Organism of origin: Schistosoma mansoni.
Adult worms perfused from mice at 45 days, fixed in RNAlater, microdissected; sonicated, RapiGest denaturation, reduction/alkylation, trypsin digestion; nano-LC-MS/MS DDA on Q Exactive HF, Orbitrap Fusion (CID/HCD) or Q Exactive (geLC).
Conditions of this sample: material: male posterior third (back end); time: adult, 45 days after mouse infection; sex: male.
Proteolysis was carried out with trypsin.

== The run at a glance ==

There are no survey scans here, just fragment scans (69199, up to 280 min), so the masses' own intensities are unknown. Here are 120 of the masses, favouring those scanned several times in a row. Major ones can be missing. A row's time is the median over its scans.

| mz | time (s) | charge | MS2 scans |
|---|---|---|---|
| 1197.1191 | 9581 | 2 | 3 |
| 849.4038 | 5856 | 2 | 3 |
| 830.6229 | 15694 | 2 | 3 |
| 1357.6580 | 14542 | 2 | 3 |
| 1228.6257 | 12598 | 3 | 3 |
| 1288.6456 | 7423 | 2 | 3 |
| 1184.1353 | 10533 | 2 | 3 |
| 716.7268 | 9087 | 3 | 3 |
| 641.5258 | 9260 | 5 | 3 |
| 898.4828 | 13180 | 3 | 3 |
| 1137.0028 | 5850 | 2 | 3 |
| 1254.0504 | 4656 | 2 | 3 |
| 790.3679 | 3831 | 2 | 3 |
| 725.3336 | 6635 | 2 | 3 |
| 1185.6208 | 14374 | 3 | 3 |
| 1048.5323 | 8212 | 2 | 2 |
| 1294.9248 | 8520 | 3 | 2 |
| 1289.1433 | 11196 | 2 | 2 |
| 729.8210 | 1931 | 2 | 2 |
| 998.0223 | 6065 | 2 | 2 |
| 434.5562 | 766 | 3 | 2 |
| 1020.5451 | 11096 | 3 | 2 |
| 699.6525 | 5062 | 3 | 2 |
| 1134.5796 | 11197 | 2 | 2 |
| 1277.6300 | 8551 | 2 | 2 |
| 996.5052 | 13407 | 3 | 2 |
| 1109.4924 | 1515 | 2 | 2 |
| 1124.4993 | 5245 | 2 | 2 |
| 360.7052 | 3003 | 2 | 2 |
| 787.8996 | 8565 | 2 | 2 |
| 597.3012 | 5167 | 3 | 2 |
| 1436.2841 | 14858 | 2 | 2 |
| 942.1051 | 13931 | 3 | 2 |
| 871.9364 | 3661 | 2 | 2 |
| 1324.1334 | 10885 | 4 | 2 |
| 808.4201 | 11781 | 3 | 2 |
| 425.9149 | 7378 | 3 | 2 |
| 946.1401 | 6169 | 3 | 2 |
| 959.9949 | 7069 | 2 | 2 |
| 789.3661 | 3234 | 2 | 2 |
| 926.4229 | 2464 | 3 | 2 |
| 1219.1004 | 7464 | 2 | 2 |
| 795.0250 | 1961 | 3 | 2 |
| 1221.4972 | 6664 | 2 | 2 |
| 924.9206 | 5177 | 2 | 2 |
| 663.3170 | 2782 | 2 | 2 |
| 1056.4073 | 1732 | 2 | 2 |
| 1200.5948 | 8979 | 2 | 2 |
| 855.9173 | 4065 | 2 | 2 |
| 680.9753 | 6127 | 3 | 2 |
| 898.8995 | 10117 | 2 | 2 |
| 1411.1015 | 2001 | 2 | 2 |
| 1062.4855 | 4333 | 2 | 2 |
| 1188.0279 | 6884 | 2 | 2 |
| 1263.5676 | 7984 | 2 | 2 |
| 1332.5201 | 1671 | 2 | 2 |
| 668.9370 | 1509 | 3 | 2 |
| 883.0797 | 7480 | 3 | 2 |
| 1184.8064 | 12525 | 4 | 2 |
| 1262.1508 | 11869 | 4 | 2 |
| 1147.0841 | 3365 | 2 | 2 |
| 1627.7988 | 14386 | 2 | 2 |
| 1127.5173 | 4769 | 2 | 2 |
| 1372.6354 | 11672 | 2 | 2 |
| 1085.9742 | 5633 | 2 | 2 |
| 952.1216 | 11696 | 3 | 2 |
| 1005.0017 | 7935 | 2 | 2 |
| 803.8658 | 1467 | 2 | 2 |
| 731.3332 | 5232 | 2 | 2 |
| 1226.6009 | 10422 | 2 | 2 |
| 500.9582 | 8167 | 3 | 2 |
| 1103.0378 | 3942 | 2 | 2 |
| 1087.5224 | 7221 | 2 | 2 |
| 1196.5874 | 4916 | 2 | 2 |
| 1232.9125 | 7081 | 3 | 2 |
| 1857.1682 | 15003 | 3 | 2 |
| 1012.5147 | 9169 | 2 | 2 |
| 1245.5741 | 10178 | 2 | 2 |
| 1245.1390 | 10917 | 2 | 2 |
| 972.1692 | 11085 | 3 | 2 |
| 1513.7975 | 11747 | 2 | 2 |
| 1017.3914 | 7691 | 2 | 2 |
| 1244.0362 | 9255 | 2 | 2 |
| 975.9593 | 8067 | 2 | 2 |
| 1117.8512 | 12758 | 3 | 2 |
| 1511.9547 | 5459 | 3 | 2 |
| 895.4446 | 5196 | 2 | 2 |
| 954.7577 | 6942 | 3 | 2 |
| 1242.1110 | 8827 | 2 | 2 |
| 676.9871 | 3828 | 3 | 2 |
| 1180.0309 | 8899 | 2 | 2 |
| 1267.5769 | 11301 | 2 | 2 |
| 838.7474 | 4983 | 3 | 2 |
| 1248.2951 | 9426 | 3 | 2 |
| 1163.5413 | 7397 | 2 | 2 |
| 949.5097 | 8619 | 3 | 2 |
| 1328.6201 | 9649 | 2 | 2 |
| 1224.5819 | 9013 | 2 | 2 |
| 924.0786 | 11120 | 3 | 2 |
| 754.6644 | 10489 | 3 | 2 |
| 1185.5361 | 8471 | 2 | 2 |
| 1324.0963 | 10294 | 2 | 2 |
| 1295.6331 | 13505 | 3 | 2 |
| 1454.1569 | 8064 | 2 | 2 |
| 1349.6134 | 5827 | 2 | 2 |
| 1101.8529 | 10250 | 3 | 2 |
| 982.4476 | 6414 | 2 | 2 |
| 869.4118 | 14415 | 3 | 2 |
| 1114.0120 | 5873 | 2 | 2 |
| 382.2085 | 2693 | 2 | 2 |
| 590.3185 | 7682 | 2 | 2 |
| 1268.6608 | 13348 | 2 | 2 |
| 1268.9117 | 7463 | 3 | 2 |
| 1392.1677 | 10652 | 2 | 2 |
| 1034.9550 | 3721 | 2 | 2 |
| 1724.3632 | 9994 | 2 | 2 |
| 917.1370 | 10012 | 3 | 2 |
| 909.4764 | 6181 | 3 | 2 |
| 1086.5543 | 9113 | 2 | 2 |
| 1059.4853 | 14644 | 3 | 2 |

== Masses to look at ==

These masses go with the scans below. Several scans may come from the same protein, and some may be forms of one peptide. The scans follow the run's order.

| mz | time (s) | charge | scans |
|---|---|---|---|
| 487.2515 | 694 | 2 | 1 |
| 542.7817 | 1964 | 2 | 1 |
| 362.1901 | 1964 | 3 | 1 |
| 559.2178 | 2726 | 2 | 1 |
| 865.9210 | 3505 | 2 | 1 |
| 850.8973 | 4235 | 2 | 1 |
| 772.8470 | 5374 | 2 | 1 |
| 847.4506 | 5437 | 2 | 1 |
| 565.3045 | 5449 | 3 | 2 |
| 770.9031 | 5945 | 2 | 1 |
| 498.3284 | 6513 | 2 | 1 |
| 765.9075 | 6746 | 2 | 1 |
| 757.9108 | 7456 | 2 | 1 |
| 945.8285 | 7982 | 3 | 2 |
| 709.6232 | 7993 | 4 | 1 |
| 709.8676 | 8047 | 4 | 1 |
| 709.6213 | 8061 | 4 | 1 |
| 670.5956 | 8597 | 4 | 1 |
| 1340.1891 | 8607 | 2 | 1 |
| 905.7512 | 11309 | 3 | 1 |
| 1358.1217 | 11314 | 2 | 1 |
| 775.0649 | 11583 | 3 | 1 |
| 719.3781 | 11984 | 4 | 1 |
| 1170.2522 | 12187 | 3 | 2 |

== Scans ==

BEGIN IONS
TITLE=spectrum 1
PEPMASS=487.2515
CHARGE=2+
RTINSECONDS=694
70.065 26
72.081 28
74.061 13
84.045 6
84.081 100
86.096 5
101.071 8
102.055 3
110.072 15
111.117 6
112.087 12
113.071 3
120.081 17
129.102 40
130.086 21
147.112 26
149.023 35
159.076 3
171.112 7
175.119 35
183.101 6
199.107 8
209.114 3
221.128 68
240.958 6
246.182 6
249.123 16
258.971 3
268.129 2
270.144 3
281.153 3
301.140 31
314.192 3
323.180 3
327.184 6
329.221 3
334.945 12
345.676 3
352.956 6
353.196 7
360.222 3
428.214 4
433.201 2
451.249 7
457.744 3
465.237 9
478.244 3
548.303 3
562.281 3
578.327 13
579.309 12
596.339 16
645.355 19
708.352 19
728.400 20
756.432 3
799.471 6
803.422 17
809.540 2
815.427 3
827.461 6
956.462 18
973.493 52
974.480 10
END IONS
Putative peptide: TFEQHRR (80%)
From: Major egg antigen (A0A5K4F2D7), if the peptide is right
Fragment assignments:
mz,ion
175.119,y1
596.339,y4
249.123,b2
314.192,y2-NH3
451.249,y3-NH3
578.327,y4-H2O
579.309,y4-NH3
708.352,y5-NH3
428.214,y6-NH3++
74.061,a1
221.128,a2
478.244,precursor-H2O++
973.493,precursor
84.045,imm(E-H2O)
101.071,imm(Q)
102.055,imm(E)
110.072,imm(H)
112.087,imm(R-NH3)
120.081,imm(F)

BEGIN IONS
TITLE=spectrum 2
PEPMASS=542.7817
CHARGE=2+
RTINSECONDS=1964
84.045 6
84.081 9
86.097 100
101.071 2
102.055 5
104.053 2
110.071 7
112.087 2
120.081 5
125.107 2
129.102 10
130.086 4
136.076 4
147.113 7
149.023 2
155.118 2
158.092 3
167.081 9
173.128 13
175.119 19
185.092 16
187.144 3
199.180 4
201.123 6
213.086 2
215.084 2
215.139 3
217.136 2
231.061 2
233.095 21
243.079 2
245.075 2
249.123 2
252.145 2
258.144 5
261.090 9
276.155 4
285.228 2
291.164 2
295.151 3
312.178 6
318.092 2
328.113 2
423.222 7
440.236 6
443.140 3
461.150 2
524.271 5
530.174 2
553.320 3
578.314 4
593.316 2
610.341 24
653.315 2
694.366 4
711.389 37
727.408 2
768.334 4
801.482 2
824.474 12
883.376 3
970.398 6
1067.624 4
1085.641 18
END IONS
Putative peptide: EMLTGLQHR (99%)
From: Major egg antigen (A0A5K4F2D7)
Fragment assignments:
mz,ion
175.119,y1
312.178,y2
440.236,y3
553.320,y4
610.341,y5
711.389,y6
824.474,y7
261.090,b2
158.092,y1-NH3
295.151,y2-NH3
593.316,y5-NH3
694.366,y6-NH3
243.079,b2-H2O
102.055,a1
233.095,a2
187.144,internal-LT-CO
215.139,internal-LT
84.045,imm(E-H2O)
86.097,imm(L/I)
101.071,imm(Q)
104.053,imm(M)
110.071,imm(H)
112.087,imm(R-NH3)
Another precursor seems to contribute: LSDDETFEK, charge 2, m/z 542.25; its peaks: y1 147.113, b2 201.123, y2 276.155, y3 423.222, y4 524.271, y5 653.315, y8 970.398

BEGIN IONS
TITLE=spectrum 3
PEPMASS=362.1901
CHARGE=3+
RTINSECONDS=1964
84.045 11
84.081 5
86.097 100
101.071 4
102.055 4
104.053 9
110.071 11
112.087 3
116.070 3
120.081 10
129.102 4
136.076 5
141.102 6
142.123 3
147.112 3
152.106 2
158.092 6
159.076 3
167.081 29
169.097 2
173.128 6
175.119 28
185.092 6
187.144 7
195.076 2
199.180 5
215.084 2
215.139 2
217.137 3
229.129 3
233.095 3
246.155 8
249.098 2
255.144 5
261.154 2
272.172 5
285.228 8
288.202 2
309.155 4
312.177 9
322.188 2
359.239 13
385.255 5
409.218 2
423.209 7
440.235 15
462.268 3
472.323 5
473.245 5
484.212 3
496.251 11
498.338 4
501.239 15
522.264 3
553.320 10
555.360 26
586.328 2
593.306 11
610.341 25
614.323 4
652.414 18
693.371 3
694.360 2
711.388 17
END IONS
The same neutral mass as scan 2, in a different charge state and at about the same time. Recurring here: that scan's y1, y2, y3, y4, y5 and y6.
Putative peptide: EMLTGLQHR (99%)
From: Major egg antigen (A0A5K4F2D7)
Fragment assignments:
mz,ion
175.119,y1
312.177,y2
440.235,y3
553.320,y4
610.341,y5
711.388,y6
158.092,y1-NH3
423.209,y3-NH3
693.371,y6-H2O
694.360,y6-NH3
102.055,a1
233.095,a2
159.076,internal-TG
187.144,internal-LT-CO
215.139,internal-LT
84.045,imm(E-H2O)
86.097,imm(L/I)
101.071,imm(Q)
104.053,imm(M)
110.071,imm(H)
112.087,imm(R-NH3)

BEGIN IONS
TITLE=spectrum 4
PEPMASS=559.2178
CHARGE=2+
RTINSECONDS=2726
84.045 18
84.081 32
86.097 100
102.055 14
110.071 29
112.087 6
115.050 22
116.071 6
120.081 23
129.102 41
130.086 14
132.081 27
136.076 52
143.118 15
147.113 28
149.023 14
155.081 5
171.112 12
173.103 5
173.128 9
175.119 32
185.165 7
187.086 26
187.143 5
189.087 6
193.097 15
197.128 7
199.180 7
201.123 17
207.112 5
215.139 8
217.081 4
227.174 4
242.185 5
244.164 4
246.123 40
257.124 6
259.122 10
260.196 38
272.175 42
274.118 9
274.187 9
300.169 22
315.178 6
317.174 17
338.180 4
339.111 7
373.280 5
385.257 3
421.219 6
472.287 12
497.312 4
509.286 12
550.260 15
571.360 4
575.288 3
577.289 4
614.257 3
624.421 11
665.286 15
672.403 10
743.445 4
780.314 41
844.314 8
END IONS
Putative peptide: SWDDEM(+15.99)YR (90%)
From: Major egg antigen (A0A5K4F2D7)
Fragment assignments:
mz,ion
175.119,y1
338.180,y2
614.257,y4
844.314,y6
274.118,b2
421.219,y3-CH4SO
550.260,y4-CH4SO
665.286,y5-CH4SO
780.314,y6-CH4SO
246.123,a2
84.045,imm(E-H2O)
102.055,imm(E)
112.087,imm(R-NH3)
136.076,imm(Y)

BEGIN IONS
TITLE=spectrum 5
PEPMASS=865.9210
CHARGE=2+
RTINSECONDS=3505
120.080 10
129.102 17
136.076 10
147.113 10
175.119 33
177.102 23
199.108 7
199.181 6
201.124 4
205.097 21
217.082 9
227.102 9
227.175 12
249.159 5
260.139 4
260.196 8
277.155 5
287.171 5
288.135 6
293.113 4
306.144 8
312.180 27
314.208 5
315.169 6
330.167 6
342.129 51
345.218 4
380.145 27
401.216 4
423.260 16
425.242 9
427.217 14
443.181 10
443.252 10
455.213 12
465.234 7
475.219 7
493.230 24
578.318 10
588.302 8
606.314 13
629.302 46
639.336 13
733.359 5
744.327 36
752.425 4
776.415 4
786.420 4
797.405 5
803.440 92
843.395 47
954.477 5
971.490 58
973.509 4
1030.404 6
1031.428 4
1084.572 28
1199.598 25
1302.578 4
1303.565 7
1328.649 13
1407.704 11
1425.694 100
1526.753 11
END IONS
Putative peptide: GFTPEDIKVDSTEHR (99%)
From: Major egg antigen (A0A5K4F2D7)
Fragment assignments:
mz,ion
175.119,y1
312.180,y2
629.302,y5
744.327,y6
843.395,y7
971.490,y8
1084.572,y9
1199.598,y10
1328.649,y11
1425.694,y12
1526.753,y13
205.097,b2
306.144,b3
288.135,b3-H2O
177.102,a2
199.108,internal-TP
227.102,internal-PE
342.129,internal-PED
455.213,internal-PEDI
475.219,internal-FTPE
120.080,imm(F)

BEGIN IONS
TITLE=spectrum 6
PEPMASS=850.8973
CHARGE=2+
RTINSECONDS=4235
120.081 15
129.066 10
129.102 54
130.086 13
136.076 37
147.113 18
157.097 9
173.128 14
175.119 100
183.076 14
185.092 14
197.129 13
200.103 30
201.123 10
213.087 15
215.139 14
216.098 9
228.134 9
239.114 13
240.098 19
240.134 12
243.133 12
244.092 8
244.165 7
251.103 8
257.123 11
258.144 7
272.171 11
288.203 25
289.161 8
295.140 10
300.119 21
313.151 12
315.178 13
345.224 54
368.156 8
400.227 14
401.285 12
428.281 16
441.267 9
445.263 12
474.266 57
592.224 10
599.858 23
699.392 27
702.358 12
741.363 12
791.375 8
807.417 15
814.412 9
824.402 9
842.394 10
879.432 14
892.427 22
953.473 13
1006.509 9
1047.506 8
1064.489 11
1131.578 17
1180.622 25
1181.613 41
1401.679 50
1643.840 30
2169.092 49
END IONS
Putative peptide: SPDYESITFTDNRR (90%)
From: Major egg antigen (A0A5K4F2D7)
Fragment assignments:
mz,ion
175.119,y1
445.263,y3
1401.679,y11
185.092,b2
300.119,b3
592.224,b5
791.375,y6-NH3
892.427,y7-NH3
157.097,a2
120.081,imm(F)
136.076,imm(Y)
Another precursor seems to contribute: QQQPSQVNPTGTSSVVTDVGDRPR, charge 3, m/z 851.76; its peaks: b2 257.123, y2 272.171, y6 699.392, y7 814.412, y16 1643.840, y21 2169.092

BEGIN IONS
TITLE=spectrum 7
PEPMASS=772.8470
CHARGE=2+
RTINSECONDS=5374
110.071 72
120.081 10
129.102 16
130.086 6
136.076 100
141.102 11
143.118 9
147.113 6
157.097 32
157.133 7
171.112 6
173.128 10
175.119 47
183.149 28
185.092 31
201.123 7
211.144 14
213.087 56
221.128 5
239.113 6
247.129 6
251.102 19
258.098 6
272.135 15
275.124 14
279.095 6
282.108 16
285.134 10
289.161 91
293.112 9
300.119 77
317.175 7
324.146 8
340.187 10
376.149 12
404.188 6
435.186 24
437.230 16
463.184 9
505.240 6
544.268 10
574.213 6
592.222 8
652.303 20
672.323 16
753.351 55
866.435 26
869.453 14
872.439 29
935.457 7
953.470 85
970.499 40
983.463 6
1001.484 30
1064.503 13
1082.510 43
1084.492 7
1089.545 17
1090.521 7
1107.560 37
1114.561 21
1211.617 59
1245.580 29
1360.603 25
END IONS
Compared with scan 6, the neutral mass is about 156.10 Da lighter. The peaks in common include that scan's b2, b3, b5 and y1. Moved by the same mass: scan 6's y3 to 289.161 (y2 here), y11 to 1245.580 (y10 here).
Putative peptide: SPDYESITFTDNR (99%)
From: Major egg antigen (A0A5K4F2D7)
Fragment assignments:
mz,ion
175.119,y1
289.161,y2
404.188,y3
505.240,y4
652.303,y5
753.351,y6
866.435,y7
953.470,y8
1082.510,y9
1245.580,y10
1360.603,y11
185.092,b2
300.119,b3
463.184,b4
592.222,b5
272.135,y2-NH3
935.457,y8-H2O
1064.503,y9-H2O
282.108,b3-H2O
574.213,b5-H2O
157.097,a2
435.186,a4
173.128,internal-SI-CO
201.123,internal-SI
213.087,internal-PD
251.102,internal-DY-CO
279.095,internal-DY
293.112,internal-YE
376.149,internal-PDY
120.081,imm(F)
136.076,imm(Y)
Another precursor seems to contribute: GLYPLETVQTMHR, charge 2, m/z 772.90; its peaks: b2 171.112, y4 544.268, y5 672.323, y7 872.439, y8 1001.484, y9 1114.561, y10 1211.617

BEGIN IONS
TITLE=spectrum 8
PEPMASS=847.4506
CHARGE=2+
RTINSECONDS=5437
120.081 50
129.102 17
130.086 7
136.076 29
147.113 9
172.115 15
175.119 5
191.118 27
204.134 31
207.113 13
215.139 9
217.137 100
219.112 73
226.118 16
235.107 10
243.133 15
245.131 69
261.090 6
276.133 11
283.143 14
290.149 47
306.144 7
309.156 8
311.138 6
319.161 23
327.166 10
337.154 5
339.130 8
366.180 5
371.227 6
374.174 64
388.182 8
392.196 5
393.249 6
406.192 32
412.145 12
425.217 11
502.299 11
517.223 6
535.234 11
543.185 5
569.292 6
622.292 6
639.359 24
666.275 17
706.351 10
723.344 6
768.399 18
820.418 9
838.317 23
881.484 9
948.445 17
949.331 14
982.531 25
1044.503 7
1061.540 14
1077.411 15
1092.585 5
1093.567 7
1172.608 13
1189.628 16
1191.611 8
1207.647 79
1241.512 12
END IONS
Putative peptide: MIELPQTIEHNQLK (99%)
From: Major egg antigen (A0A5K4F2D7)
Fragment assignments:
mz,ion
147.113,y1
502.299,y4
639.359,y5
768.399,y6
881.484,y7
982.531,y8
1207.647,y10
245.131,b2
374.174,b3
129.102,y1-H2O
130.086,y1-NH3
371.227,y3-NH3
1092.585,y9-H2O
1093.567,y9-NH3
1189.628,y10-H2O
217.137,a2
309.156,internal-PQT-H2O
327.166,internal-PQT
569.292,internal-PQTIE
706.351,internal-PQTIEH

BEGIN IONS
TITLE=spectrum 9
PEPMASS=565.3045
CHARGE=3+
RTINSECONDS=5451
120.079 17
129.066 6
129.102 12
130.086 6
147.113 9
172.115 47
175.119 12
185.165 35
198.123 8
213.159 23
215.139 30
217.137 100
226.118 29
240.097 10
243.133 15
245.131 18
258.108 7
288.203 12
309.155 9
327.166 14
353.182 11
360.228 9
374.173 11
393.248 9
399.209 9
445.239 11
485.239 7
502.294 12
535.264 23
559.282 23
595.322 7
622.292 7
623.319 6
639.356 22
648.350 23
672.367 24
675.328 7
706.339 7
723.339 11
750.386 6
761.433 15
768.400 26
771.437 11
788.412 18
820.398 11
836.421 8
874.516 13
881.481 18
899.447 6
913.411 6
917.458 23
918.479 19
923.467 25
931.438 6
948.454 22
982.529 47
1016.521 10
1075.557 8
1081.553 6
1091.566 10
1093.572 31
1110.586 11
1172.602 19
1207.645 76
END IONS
The same neutral mass as scan 8, in a different charge state and at about the same time. Recurring here: scan 8's b3, y1, y4, y5, y6, y7, y8 and y10.
Putative peptide: MIELPQTIEHNQLK (99%)
From: Major egg antigen (A0A5K4F2D7)
Fragment assignments:
mz,ion
147.113,y1
502.294,y4
639.356,y5
768.400,y6
881.481,y7
982.529,y8
1110.586,y9
1207.645,y10
245.131,b2
374.173,b3
129.102,y1-H2O
130.086,y1-NH3
750.386,y6-H2O
595.322,y10-H2O++
217.137,a2
309.155,internal-PQT-H2O
327.166,internal-PQT
Another precursor seems to contribute: VIFVLGGPGSGK, charge 2, m/z 565.83; its peaks: b2 213.159, b3 360.228, y5 445.239, y7 559.282, y8 672.367, y9 771.437

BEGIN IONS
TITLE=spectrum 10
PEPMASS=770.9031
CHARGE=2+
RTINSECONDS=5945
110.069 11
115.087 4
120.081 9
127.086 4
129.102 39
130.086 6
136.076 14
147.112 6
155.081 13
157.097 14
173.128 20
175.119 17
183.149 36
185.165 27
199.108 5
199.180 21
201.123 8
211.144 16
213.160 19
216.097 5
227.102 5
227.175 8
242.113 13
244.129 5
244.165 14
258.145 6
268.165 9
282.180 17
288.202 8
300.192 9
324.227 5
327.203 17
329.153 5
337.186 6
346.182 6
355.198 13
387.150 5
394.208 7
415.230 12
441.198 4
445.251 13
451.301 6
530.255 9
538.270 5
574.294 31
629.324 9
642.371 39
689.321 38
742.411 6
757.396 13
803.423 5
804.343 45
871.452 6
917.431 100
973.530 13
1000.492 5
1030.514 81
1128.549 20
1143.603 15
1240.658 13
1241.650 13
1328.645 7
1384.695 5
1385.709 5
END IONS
Putative peptide: GVSGPIILDDEVNGR (99%)
From: Major egg antigen (A0A5K4F2D7)
Fragment assignments:
mz,ion
175.119,y1
346.182,y3
445.251,y4
574.294,y5
689.321,y6
804.343,y7
917.431,y8
1030.514,y9
1143.603,y10
1240.658,y11
1384.695,y13
157.097,b2
244.129,b3
329.153,y3-NH3
129.102,a2
127.086,internal-GP-CO
155.081,internal-GP
183.149,internal-PI-CO
199.180,internal-II-CO
211.144,internal-PI
227.175,internal-II
242.113,internal-SGP
268.165,internal-GPI
324.227,internal-PII
355.198,internal-SGPI
1385.709,y13 isotope

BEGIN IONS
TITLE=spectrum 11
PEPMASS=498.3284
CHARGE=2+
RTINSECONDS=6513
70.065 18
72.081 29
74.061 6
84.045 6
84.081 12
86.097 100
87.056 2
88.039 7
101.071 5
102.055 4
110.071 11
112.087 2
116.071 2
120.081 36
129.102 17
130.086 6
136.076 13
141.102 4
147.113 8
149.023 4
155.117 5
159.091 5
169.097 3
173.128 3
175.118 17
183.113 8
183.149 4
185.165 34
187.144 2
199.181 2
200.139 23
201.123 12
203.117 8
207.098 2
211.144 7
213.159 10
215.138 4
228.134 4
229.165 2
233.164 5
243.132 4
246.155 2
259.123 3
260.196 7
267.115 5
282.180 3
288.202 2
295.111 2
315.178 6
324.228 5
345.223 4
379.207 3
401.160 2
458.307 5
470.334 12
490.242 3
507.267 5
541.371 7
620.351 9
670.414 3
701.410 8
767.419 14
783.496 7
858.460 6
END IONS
Putative peptide: LVLEAPLLK (99%)
From: Major egg antigen (A0A5K4F2D7)
Fragment assignments:
mz,ion
147.113,y1
260.196,y2
470.334,y4
541.371,y5
670.414,y6
783.496,y7
213.159,b2
129.102,y1-H2O
130.086,y1-NH3
185.165,a2
141.102,internal-AP-CO
169.097,internal-AP
183.149,internal-PL-CO
211.144,internal-PL
215.138,internal-LE-CO
243.132,internal-LE
282.180,internal-APL
324.228,internal-PLL
70.065,imm(P)
72.081,imm(V)
84.045,imm(E-H2O)
84.081,imm(K-NH3)
86.097,imm(L/I)
102.055,imm(E)

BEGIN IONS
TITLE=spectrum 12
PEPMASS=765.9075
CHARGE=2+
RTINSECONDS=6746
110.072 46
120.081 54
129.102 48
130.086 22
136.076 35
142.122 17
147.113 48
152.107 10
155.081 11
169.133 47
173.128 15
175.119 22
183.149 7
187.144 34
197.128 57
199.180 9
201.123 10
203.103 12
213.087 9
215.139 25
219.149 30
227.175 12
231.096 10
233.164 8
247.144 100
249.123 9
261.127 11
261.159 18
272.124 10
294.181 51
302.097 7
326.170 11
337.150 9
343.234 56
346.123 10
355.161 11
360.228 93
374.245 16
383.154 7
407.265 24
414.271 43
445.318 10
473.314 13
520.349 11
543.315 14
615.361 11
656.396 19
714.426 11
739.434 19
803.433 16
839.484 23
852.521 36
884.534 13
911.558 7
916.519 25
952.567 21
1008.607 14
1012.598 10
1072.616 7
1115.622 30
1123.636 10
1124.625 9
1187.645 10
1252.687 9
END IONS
Putative peptide: LTEDGVLM(+15.99)LEAPVK (99%)
From: Major egg antigen (A0A5K4F2D7)
Fragment assignments:
mz,ion
147.113,y1
343.234,y3
414.271,y4
543.315,y5
656.396,y6
803.433,y7
916.519,y8
1072.616,y10
1187.645,y11
215.139,b2
129.102,y1-H2O
130.086,y1-NH3
739.434,y7-CH4SO
852.521,y8-CH4SO
1008.607,y10-CH4SO
1123.636,y11-CH4SO
1252.687,y12-CH4SO
197.128,b2-H2O
326.170,b3-H2O
187.144,a2
272.124,internal-DGV
302.097,internal-EDG
346.123,internal-TED

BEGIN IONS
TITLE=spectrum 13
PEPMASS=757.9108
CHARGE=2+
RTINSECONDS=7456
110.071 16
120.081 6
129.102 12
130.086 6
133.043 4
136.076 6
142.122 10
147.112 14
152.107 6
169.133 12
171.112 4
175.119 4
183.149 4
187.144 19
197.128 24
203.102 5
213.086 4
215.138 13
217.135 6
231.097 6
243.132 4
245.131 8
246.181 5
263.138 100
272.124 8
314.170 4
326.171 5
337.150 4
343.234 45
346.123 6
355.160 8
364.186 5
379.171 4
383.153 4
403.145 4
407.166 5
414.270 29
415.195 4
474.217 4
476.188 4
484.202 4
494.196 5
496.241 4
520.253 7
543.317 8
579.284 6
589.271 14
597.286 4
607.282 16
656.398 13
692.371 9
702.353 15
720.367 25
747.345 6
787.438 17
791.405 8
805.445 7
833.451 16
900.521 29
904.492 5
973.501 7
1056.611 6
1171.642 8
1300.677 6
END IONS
Relative to scan 12, this peptide measures about 15.99 Da lighter. Shared peaks include that scan's b2, y1, y3, y4, y5 and y6. Moved by the same mass: that scan's y7 to 787.438, y8 to 900.521, y10 to 1056.611, y11 to 1171.642.
Putative peptide: LTEDGVLMLEAPVK (99%)
From: Major egg antigen (A0A5K4F2D7)
Fragment assignments:
mz,ion
147.112,y1
246.181,y2
343.234,y3
414.270,y4
543.317,y5
656.398,y6
787.438,y7
900.521,y8
1056.611,y10
1171.642,y11
1300.677,y12
215.138,b2
129.102,y1-H2O
130.086,y1-NH3
197.128,b2-H2O
326.171,b3-H2O
597.286,b6-H2O
187.144,a2
272.124,internal-DGV
314.170,internal-LEA
346.123,internal-TED
403.145,internal-TEDG

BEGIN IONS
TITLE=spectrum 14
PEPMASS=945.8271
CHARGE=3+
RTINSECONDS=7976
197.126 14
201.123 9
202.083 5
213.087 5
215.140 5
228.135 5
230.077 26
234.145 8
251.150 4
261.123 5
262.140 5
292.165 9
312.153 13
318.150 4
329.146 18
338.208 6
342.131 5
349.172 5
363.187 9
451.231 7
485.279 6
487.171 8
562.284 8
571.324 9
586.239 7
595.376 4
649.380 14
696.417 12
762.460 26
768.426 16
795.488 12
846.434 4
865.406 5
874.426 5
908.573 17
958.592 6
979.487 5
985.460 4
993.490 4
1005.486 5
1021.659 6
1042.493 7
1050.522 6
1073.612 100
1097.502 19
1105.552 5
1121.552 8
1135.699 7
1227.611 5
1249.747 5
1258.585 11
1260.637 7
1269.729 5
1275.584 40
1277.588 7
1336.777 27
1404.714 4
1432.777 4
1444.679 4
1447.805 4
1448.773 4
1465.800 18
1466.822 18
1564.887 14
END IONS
Putative peptide: RLHLEIPVDPVYKPEDLC(+57.02)VNVDSK (90%)
From: Major egg antigen (A0A5K4F2D7)
Fragment assignments:
mz,ion
234.145,y2
349.172,y3
562.284,y5
1275.584,y11
649.380,b5
762.460,b6
958.592,b8
1073.612,b9
1269.729,b11
1432.777,b12
312.153,internal-PVD
329.146,internal-NVD
342.131,internal-PED

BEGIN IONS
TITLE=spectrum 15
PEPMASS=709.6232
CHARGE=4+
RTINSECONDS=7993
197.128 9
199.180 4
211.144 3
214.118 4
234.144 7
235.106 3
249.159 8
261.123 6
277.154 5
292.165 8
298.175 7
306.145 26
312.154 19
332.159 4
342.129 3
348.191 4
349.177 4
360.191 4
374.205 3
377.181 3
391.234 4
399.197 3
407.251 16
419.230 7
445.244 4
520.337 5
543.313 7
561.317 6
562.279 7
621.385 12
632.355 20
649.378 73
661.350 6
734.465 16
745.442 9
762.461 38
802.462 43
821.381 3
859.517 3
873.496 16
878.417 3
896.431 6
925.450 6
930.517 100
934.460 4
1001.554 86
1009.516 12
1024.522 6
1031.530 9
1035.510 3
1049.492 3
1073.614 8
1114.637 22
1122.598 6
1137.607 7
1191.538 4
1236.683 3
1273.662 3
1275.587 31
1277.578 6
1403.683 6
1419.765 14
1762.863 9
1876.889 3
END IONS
The same neutral mass as scan 14, in a different charge state and at about the same time. Recurring here: that scan's b5, b6, b9, y2, y5 and y11.
Putative peptide: RLHLEIPVDPVYKPEDLC(+57.02)VNVDSK (99%)
From: Major egg antigen (A0A5K4F2D7)
Fragment assignments:
mz,ion
234.144,y2
562.279,y5
661.350,y6
821.381,y7
934.460,y8
1049.492,y9
1275.587,y11
1403.683,y12
1762.863,y15
407.251,b3
520.337,b4
649.378,b5
762.461,b6
859.517,b7
1073.614,b9
1137.607,b19++
632.355,b5-NH3
745.442,b6-NH3
621.385,a5
734.465,a6
312.154,internal-PVD
342.129,internal-PED
360.191,internal-PVY
391.234,internal-VYK
Another precursor seems to contribute: AAYLAGAGIAC(+57.02)ILR, charge 2, m/z 710.39; its peaks: b3 306.145, b4 419.230, y4 561.317, y7 802.462, y8 873.496, y9 930.517, y10 1001.554, y11 1114.637

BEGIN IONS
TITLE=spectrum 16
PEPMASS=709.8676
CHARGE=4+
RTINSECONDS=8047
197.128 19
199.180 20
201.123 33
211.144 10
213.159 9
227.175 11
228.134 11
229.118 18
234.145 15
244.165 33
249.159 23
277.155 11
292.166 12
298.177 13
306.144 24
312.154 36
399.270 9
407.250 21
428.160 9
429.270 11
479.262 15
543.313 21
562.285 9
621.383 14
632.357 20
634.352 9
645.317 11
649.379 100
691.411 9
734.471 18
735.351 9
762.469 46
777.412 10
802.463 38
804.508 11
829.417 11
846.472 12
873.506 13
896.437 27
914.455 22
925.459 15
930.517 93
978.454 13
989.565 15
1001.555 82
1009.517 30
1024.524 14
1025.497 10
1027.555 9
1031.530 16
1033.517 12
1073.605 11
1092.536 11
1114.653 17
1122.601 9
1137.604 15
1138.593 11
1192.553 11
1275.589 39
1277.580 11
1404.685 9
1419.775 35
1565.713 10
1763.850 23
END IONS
Putative peptide: RLHLEIPVDPVYKPEDLC(+57.02)VNVDSK isolated at M+1 (40%)
From: Major egg antigen (A0A5K4F2D7), if the peptide is right
Fragment assignments:
mz,ion
234.145,y2
562.285,y5
1275.589,y11
407.250,b3
649.379,b5
762.469,b6
1073.605,b9
1137.604,b19++
632.357,b5-NH3
621.383,a5
734.471,a6
312.154,internal-PVD

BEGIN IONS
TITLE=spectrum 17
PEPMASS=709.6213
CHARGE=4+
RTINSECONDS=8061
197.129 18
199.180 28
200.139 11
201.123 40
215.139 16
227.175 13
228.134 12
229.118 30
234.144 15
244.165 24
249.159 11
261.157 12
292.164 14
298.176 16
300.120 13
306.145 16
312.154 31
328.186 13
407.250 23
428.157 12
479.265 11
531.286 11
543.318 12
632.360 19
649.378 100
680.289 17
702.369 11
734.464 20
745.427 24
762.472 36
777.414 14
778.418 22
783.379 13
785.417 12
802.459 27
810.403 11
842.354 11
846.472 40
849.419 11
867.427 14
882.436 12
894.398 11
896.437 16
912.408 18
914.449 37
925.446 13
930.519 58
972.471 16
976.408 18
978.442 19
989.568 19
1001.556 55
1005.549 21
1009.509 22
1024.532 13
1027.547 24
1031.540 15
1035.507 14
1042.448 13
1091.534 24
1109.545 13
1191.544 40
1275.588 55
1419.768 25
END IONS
The same neutral mass as scan 14, at another charge. The peaks in common include that scan's b5, y2 and y11.
Putative peptide: RLHLEIPVDPVYKPEDLC(+57.02)VNVDSK (60%)
From: Major egg antigen (A0A5K4F2D7), if the peptide is right
Fragment assignments:
mz,ion
234.144,y2
1275.588,y11
407.250,b3
649.378,b5
312.154,internal-PVD

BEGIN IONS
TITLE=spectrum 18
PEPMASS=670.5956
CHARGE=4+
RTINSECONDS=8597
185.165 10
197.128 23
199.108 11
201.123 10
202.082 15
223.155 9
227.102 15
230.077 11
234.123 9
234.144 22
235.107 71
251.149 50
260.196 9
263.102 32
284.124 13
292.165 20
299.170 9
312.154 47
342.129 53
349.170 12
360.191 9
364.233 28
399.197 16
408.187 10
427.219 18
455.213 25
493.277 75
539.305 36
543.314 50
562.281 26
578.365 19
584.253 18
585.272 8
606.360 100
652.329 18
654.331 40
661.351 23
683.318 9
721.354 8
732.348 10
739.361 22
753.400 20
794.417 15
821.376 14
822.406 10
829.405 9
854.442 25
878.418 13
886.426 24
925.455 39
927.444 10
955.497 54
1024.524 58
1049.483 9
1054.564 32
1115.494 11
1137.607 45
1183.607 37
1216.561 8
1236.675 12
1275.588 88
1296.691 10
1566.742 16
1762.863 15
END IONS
Relative to scan 14, the neutral mass is about 156.11 Da lighter. Shared peaks include scan 14's y2, y3, y5 and y11. Moved by the same mass: that scan's b5 to 493.277 (b4 here), b6 to 606.360 (b5 here).
Putative peptide: LHLEIPVDPVYKPEDLC(+57.02)VNVDSK (99%)
From: Major egg antigen (A0A5K4F2D7)
Fragment assignments:
mz,ion
234.144,y2
349.170,y3
562.281,y5
661.351,y6
821.376,y7
1049.483,y9
1275.588,y11
1566.742,y13
1762.863,y15
251.149,b2
364.233,b3
493.277,b4
606.360,b5
223.155,a2
578.365,a5
312.154,internal-PVD
342.129,internal-PED
360.191,internal-PVY
455.213,internal-PEDL
Another precursor seems to contribute: NDPPKEAESFMAQVIVMNHPGEIK, charge 4, m/z 671.08; its peaks: b2 230.077, y2 260.196, y5 543.314, y7 794.417, y8 925.455, y9 1024.524, b10 1115.494, y10 1137.607, y11 1236.675

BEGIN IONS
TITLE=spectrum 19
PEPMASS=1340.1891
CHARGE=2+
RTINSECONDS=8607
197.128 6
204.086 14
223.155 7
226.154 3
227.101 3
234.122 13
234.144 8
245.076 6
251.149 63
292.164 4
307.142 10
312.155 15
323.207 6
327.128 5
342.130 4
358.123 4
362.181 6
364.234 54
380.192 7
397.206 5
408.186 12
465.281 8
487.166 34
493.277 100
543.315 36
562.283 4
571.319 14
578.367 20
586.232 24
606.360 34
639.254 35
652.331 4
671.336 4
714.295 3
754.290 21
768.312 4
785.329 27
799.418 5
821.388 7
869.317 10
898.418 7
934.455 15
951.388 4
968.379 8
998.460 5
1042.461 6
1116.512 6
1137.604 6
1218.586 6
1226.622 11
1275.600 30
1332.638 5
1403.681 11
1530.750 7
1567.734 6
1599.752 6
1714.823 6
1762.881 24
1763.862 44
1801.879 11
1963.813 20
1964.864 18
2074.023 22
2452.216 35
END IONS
The same neutral mass as scan 18, in a different charge state and at about the same time. Shared peaks include scan 18's b3, b4, b5, y2, y5, y7, y11 and y15.
Putative peptide: LHLEIPVDPVYKPEDLC(+57.02)VNVDSK (99%)
From: Major egg antigen (A0A5K4F2D7)
Fragment assignments:
mz,ion
234.144,y2
562.283,y5
821.388,y7
934.455,y8
1275.600,y11
1403.681,y12
1762.881,y15
2074.023,y18
251.149,b2
364.234,b3
493.277,b4
606.360,b5
223.155,a2
465.281,a4
578.367,a5
312.155,internal-PVD
342.130,internal-PED
362.181,internal-HLE-H2O
380.192,internal-HLE
671.336,internal-PVDPVY

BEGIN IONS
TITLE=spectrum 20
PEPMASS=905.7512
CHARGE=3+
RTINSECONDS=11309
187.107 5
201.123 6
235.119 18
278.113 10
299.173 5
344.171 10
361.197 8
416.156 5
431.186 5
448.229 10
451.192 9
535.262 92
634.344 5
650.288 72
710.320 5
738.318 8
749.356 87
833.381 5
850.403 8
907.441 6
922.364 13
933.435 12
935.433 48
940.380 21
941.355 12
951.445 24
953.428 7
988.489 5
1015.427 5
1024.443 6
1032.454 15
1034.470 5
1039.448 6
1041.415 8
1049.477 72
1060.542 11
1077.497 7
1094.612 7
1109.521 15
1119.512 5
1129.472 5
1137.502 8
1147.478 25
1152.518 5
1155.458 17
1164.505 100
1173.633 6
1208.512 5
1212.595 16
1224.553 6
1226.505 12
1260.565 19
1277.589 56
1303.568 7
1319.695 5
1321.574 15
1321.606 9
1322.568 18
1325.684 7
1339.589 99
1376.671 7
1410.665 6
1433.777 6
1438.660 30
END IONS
Putative peptide: LANTPHTDTWSDVIDNWVDSSWR (99%)
From: Major egg antigen (A0A5K4F2D7)
Fragment assignments:
mz,ion
361.197,y2
448.229,y3
535.262,y4
650.288,y5
749.356,y6
935.433,y7
1049.477,y8
1164.505,y9
1277.589,y10
299.173,b3
850.403,b8
951.445,b9
1224.553,b11
1339.589,b12
1438.660,b13
344.171,y2-NH3
1032.454,y8-NH3
1147.478,y9-NH3
1260.565,y10-NH3
833.381,b8-NH3
1119.512,b10-H2O
1321.574,b12-H2O
1322.568,b12-NH3
1410.665,a13
235.119,internal-PH
416.156,internal-DNW
451.192,internal-PHTD
738.318,internal-PHTDTW

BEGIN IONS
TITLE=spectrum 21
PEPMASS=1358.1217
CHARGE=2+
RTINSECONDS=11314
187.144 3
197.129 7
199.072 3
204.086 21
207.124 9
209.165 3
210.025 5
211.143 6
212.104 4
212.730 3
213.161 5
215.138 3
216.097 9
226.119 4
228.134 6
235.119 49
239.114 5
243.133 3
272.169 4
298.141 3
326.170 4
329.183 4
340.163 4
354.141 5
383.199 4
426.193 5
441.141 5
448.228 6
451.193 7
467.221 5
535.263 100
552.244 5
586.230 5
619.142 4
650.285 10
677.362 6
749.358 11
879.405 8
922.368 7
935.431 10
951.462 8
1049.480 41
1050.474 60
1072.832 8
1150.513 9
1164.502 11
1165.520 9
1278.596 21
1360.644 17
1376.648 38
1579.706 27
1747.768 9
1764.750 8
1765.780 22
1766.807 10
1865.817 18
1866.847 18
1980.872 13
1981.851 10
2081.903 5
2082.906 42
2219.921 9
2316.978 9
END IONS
Same neutral mass as scan 20, at another charge and at about the same time. The peaks in common include that scan's b9, y3, y4, y5, y6, y7, y8 and y9.
Putative peptide: LANTPHTDTWSDVIDNWVDSSWR (99%)
From: Major egg antigen (A0A5K4F2D7)
Fragment assignments:
mz,ion
448.228,y3
535.263,y4
650.285,y5
749.358,y6
935.431,y7
1049.480,y8
1164.502,y9
1376.648,y11
1865.817,y15
1980.872,y16
2081.903,y17
951.462,b9
1747.768,y14-NH3
383.199,b4-NH3
354.141,internal-HTD
451.193,internal-PHTD

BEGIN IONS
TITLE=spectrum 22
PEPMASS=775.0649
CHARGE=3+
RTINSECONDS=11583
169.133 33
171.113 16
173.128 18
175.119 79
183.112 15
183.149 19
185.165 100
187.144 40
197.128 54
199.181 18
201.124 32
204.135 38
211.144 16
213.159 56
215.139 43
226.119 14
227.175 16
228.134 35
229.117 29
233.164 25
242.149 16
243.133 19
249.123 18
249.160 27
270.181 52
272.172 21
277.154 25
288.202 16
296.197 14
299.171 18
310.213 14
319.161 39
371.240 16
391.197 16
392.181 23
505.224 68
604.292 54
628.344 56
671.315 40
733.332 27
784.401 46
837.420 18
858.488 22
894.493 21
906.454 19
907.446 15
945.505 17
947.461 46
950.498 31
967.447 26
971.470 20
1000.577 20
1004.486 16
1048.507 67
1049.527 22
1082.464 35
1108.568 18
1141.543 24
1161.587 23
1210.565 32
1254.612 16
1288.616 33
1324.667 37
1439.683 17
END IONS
Putative peptide: VLGIGALNDFLKDAYEVGEDGK (90%)
From: Major egg antigen (A0A5K4F2D7)
Fragment assignments:
mz,ion
204.135,y2
319.161,y3
505.224,y5
604.292,y6
733.332,y7
1082.464,y10
1210.565,y11
213.159,b2
270.181,b3
185.165,a2
228.134,internal-GIG
242.149,internal-IGA
299.171,internal-ALN
392.181,internal-YEV

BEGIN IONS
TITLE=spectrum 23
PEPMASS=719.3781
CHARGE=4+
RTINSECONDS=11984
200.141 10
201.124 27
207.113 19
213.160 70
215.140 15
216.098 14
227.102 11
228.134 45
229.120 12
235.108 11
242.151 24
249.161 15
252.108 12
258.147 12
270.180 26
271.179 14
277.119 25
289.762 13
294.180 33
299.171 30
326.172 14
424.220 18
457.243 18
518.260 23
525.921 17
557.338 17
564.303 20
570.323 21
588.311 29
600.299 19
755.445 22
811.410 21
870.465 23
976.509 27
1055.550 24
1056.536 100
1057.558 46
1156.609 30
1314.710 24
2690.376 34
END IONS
Against scan 22, the neutral mass is about 551.31 Da heavier. Recurring here: that scan's b2 and b3. Moved by the same mass: scan 22's y2 to 755.445 (y6 here), y3 to 870.465 (y7 here), y5 to 1056.536 (y9 here).
Putative peptide: VLGIGALNDFLKDAYEVGEDGKLYFK (90%)
From: Major egg antigen (A0A5K4F2D7)
Fragment assignments:
mz,ion
294.180,y2
457.243,y3
570.323,y4
755.445,y6
870.465,y7
1056.536,y9
213.160,b2
270.180,b3
228.134,internal-GIG
242.151,internal-IGA
299.171,internal-ALN
424.220,internal-LYF

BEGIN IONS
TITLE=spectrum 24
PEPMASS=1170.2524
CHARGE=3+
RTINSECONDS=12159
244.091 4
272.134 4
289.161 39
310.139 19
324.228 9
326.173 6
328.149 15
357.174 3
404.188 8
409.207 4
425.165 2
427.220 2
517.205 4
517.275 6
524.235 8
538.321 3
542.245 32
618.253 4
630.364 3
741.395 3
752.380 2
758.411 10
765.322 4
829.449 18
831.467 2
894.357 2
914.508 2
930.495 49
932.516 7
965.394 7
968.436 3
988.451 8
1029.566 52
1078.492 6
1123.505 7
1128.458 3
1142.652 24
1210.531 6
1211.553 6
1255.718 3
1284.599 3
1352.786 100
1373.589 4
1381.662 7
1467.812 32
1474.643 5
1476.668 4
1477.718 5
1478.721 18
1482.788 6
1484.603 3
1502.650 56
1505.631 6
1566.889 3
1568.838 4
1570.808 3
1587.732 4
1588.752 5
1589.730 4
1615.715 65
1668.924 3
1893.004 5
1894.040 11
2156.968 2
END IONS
Putative peptide: SSSLYAEFTHSYEIPETVDPLLVTAQLIDNR (99%)
From: Major egg antigen (A0A5K4F2D7)
Fragment assignments:
mz,ion
289.161,y2
404.188,y3
517.275,y4
630.364,y5
758.411,y6
829.449,y7
930.495,y8
1029.566,y9
1142.652,y10
1255.718,y11
1352.786,y12
1467.812,y13
1566.889,y14
1894.040,y17
1123.505,b10
1210.531,b11
1373.589,b12
1502.650,b13
1615.715,b14
2156.968,b19
272.134,y2-NH3
741.395,y6-NH3
1477.718,y26-NH3++
244.091,b3-H2O
357.174,b4-H2O
968.436,b9-H2O
1474.643,a13
1587.732,a14
310.139,internal-PET-H2O
324.228,internal-PLL
326.173,internal-DPL
328.149,internal-PET
427.220,internal-PETV
517.205,internal-HSYE
542.245,internal-PETVD

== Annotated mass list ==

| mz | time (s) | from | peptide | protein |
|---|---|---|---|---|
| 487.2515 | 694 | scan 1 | TFEQHRR (uncertain) | Major egg antigen (A0A5K4F2D7), if the peptide is right |
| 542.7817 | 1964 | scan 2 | EMLTGLQHR | Major egg antigen (A0A5K4F2D7) |
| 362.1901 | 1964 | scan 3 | EMLTGLQHR | Major egg antigen (A0A5K4F2D7) |
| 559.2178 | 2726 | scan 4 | SWDDEM(+15.99)YR | Major egg antigen (A0A5K4F2D7) |
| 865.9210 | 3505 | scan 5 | GFTPEDIKVDSTEHR | Major egg antigen (A0A5K4F2D7) |
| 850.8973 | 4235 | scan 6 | SPDYESITFTDNRR | Major egg antigen (A0A5K4F2D7) |
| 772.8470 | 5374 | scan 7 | SPDYESITFTDNR | Major egg antigen (A0A5K4F2D7) |
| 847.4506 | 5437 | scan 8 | MIELPQTIEHNQLK | Major egg antigen (A0A5K4F2D7) |
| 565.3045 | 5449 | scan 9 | MIELPQTIEHNQLK | Major egg antigen (A0A5K4F2D7) |
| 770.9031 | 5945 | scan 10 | GVSGPIILDDEVNGR | Major egg antigen (A0A5K4F2D7) |
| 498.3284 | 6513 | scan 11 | LVLEAPLLK | Major egg antigen (A0A5K4F2D7) |
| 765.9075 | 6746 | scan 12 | LTEDGVLM(+15.99)LEAPVK | Major egg antigen (A0A5K4F2D7) |
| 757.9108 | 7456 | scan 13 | LTEDGVLMLEAPVK | Major egg antigen (A0A5K4F2D7) |
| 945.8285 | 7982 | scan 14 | RLHLEIPVDPVYKPEDLC(+57.02)VNVDSK | Major egg antigen (A0A5K4F2D7) |
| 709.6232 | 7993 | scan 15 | RLHLEIPVDPVYKPEDLC(+57.02)VNVDSK | Major egg antigen (A0A5K4F2D7) |
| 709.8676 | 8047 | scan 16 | RLHLEIPVDPVYKPEDLC(+57.02)VNVDSK isolated at M+1 (only a guess) | Major egg antigen (A0A5K4F2D7), if the peptide is right |
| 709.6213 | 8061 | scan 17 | RLHLEIPVDPVYKPEDLC(+57.02)VNVDSK (uncertain) | Major egg antigen (A0A5K4F2D7), if the peptide is right |
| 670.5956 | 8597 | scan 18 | LHLEIPVDPVYKPEDLC(+57.02)VNVDSK | Major egg antigen (A0A5K4F2D7) |
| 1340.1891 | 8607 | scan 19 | LHLEIPVDPVYKPEDLC(+57.02)VNVDSK | Major egg antigen (A0A5K4F2D7) |
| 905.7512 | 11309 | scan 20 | LANTPHTDTWSDVIDNWVDSSWR | Major egg antigen (A0A5K4F2D7) |
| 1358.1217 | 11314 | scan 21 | LANTPHTDTWSDVIDNWVDSSWR | Major egg antigen (A0A5K4F2D7) |
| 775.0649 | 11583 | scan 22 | VLGIGALNDFLKDAYEVGEDGK | Major egg antigen (A0A5K4F2D7) |
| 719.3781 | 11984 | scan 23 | VLGIGALNDFLKDAYEVGEDGKLYFK | Major egg antigen (A0A5K4F2D7) |
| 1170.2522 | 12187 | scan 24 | SSSLYAEFTHSYEIPETVDPLLVTAQLIDNR | Major egg antigen (A0A5K4F2D7) |

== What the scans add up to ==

- Scans 2, 3, 4, 5, 6, 7, 8, 9, 10, 11, 12, 13, 14, 15, 18, 19, 20, 21, 22, 23 and 24: 15 peptides of Major egg antigen (A0A5K4F2D7). These scans cover residues 29-37, 46-76, 122-147, 154-168, 191-204, 207-234, 258-296 and 316-355 of its 364 residues. Scans 1, 16 and 17 may belong here too.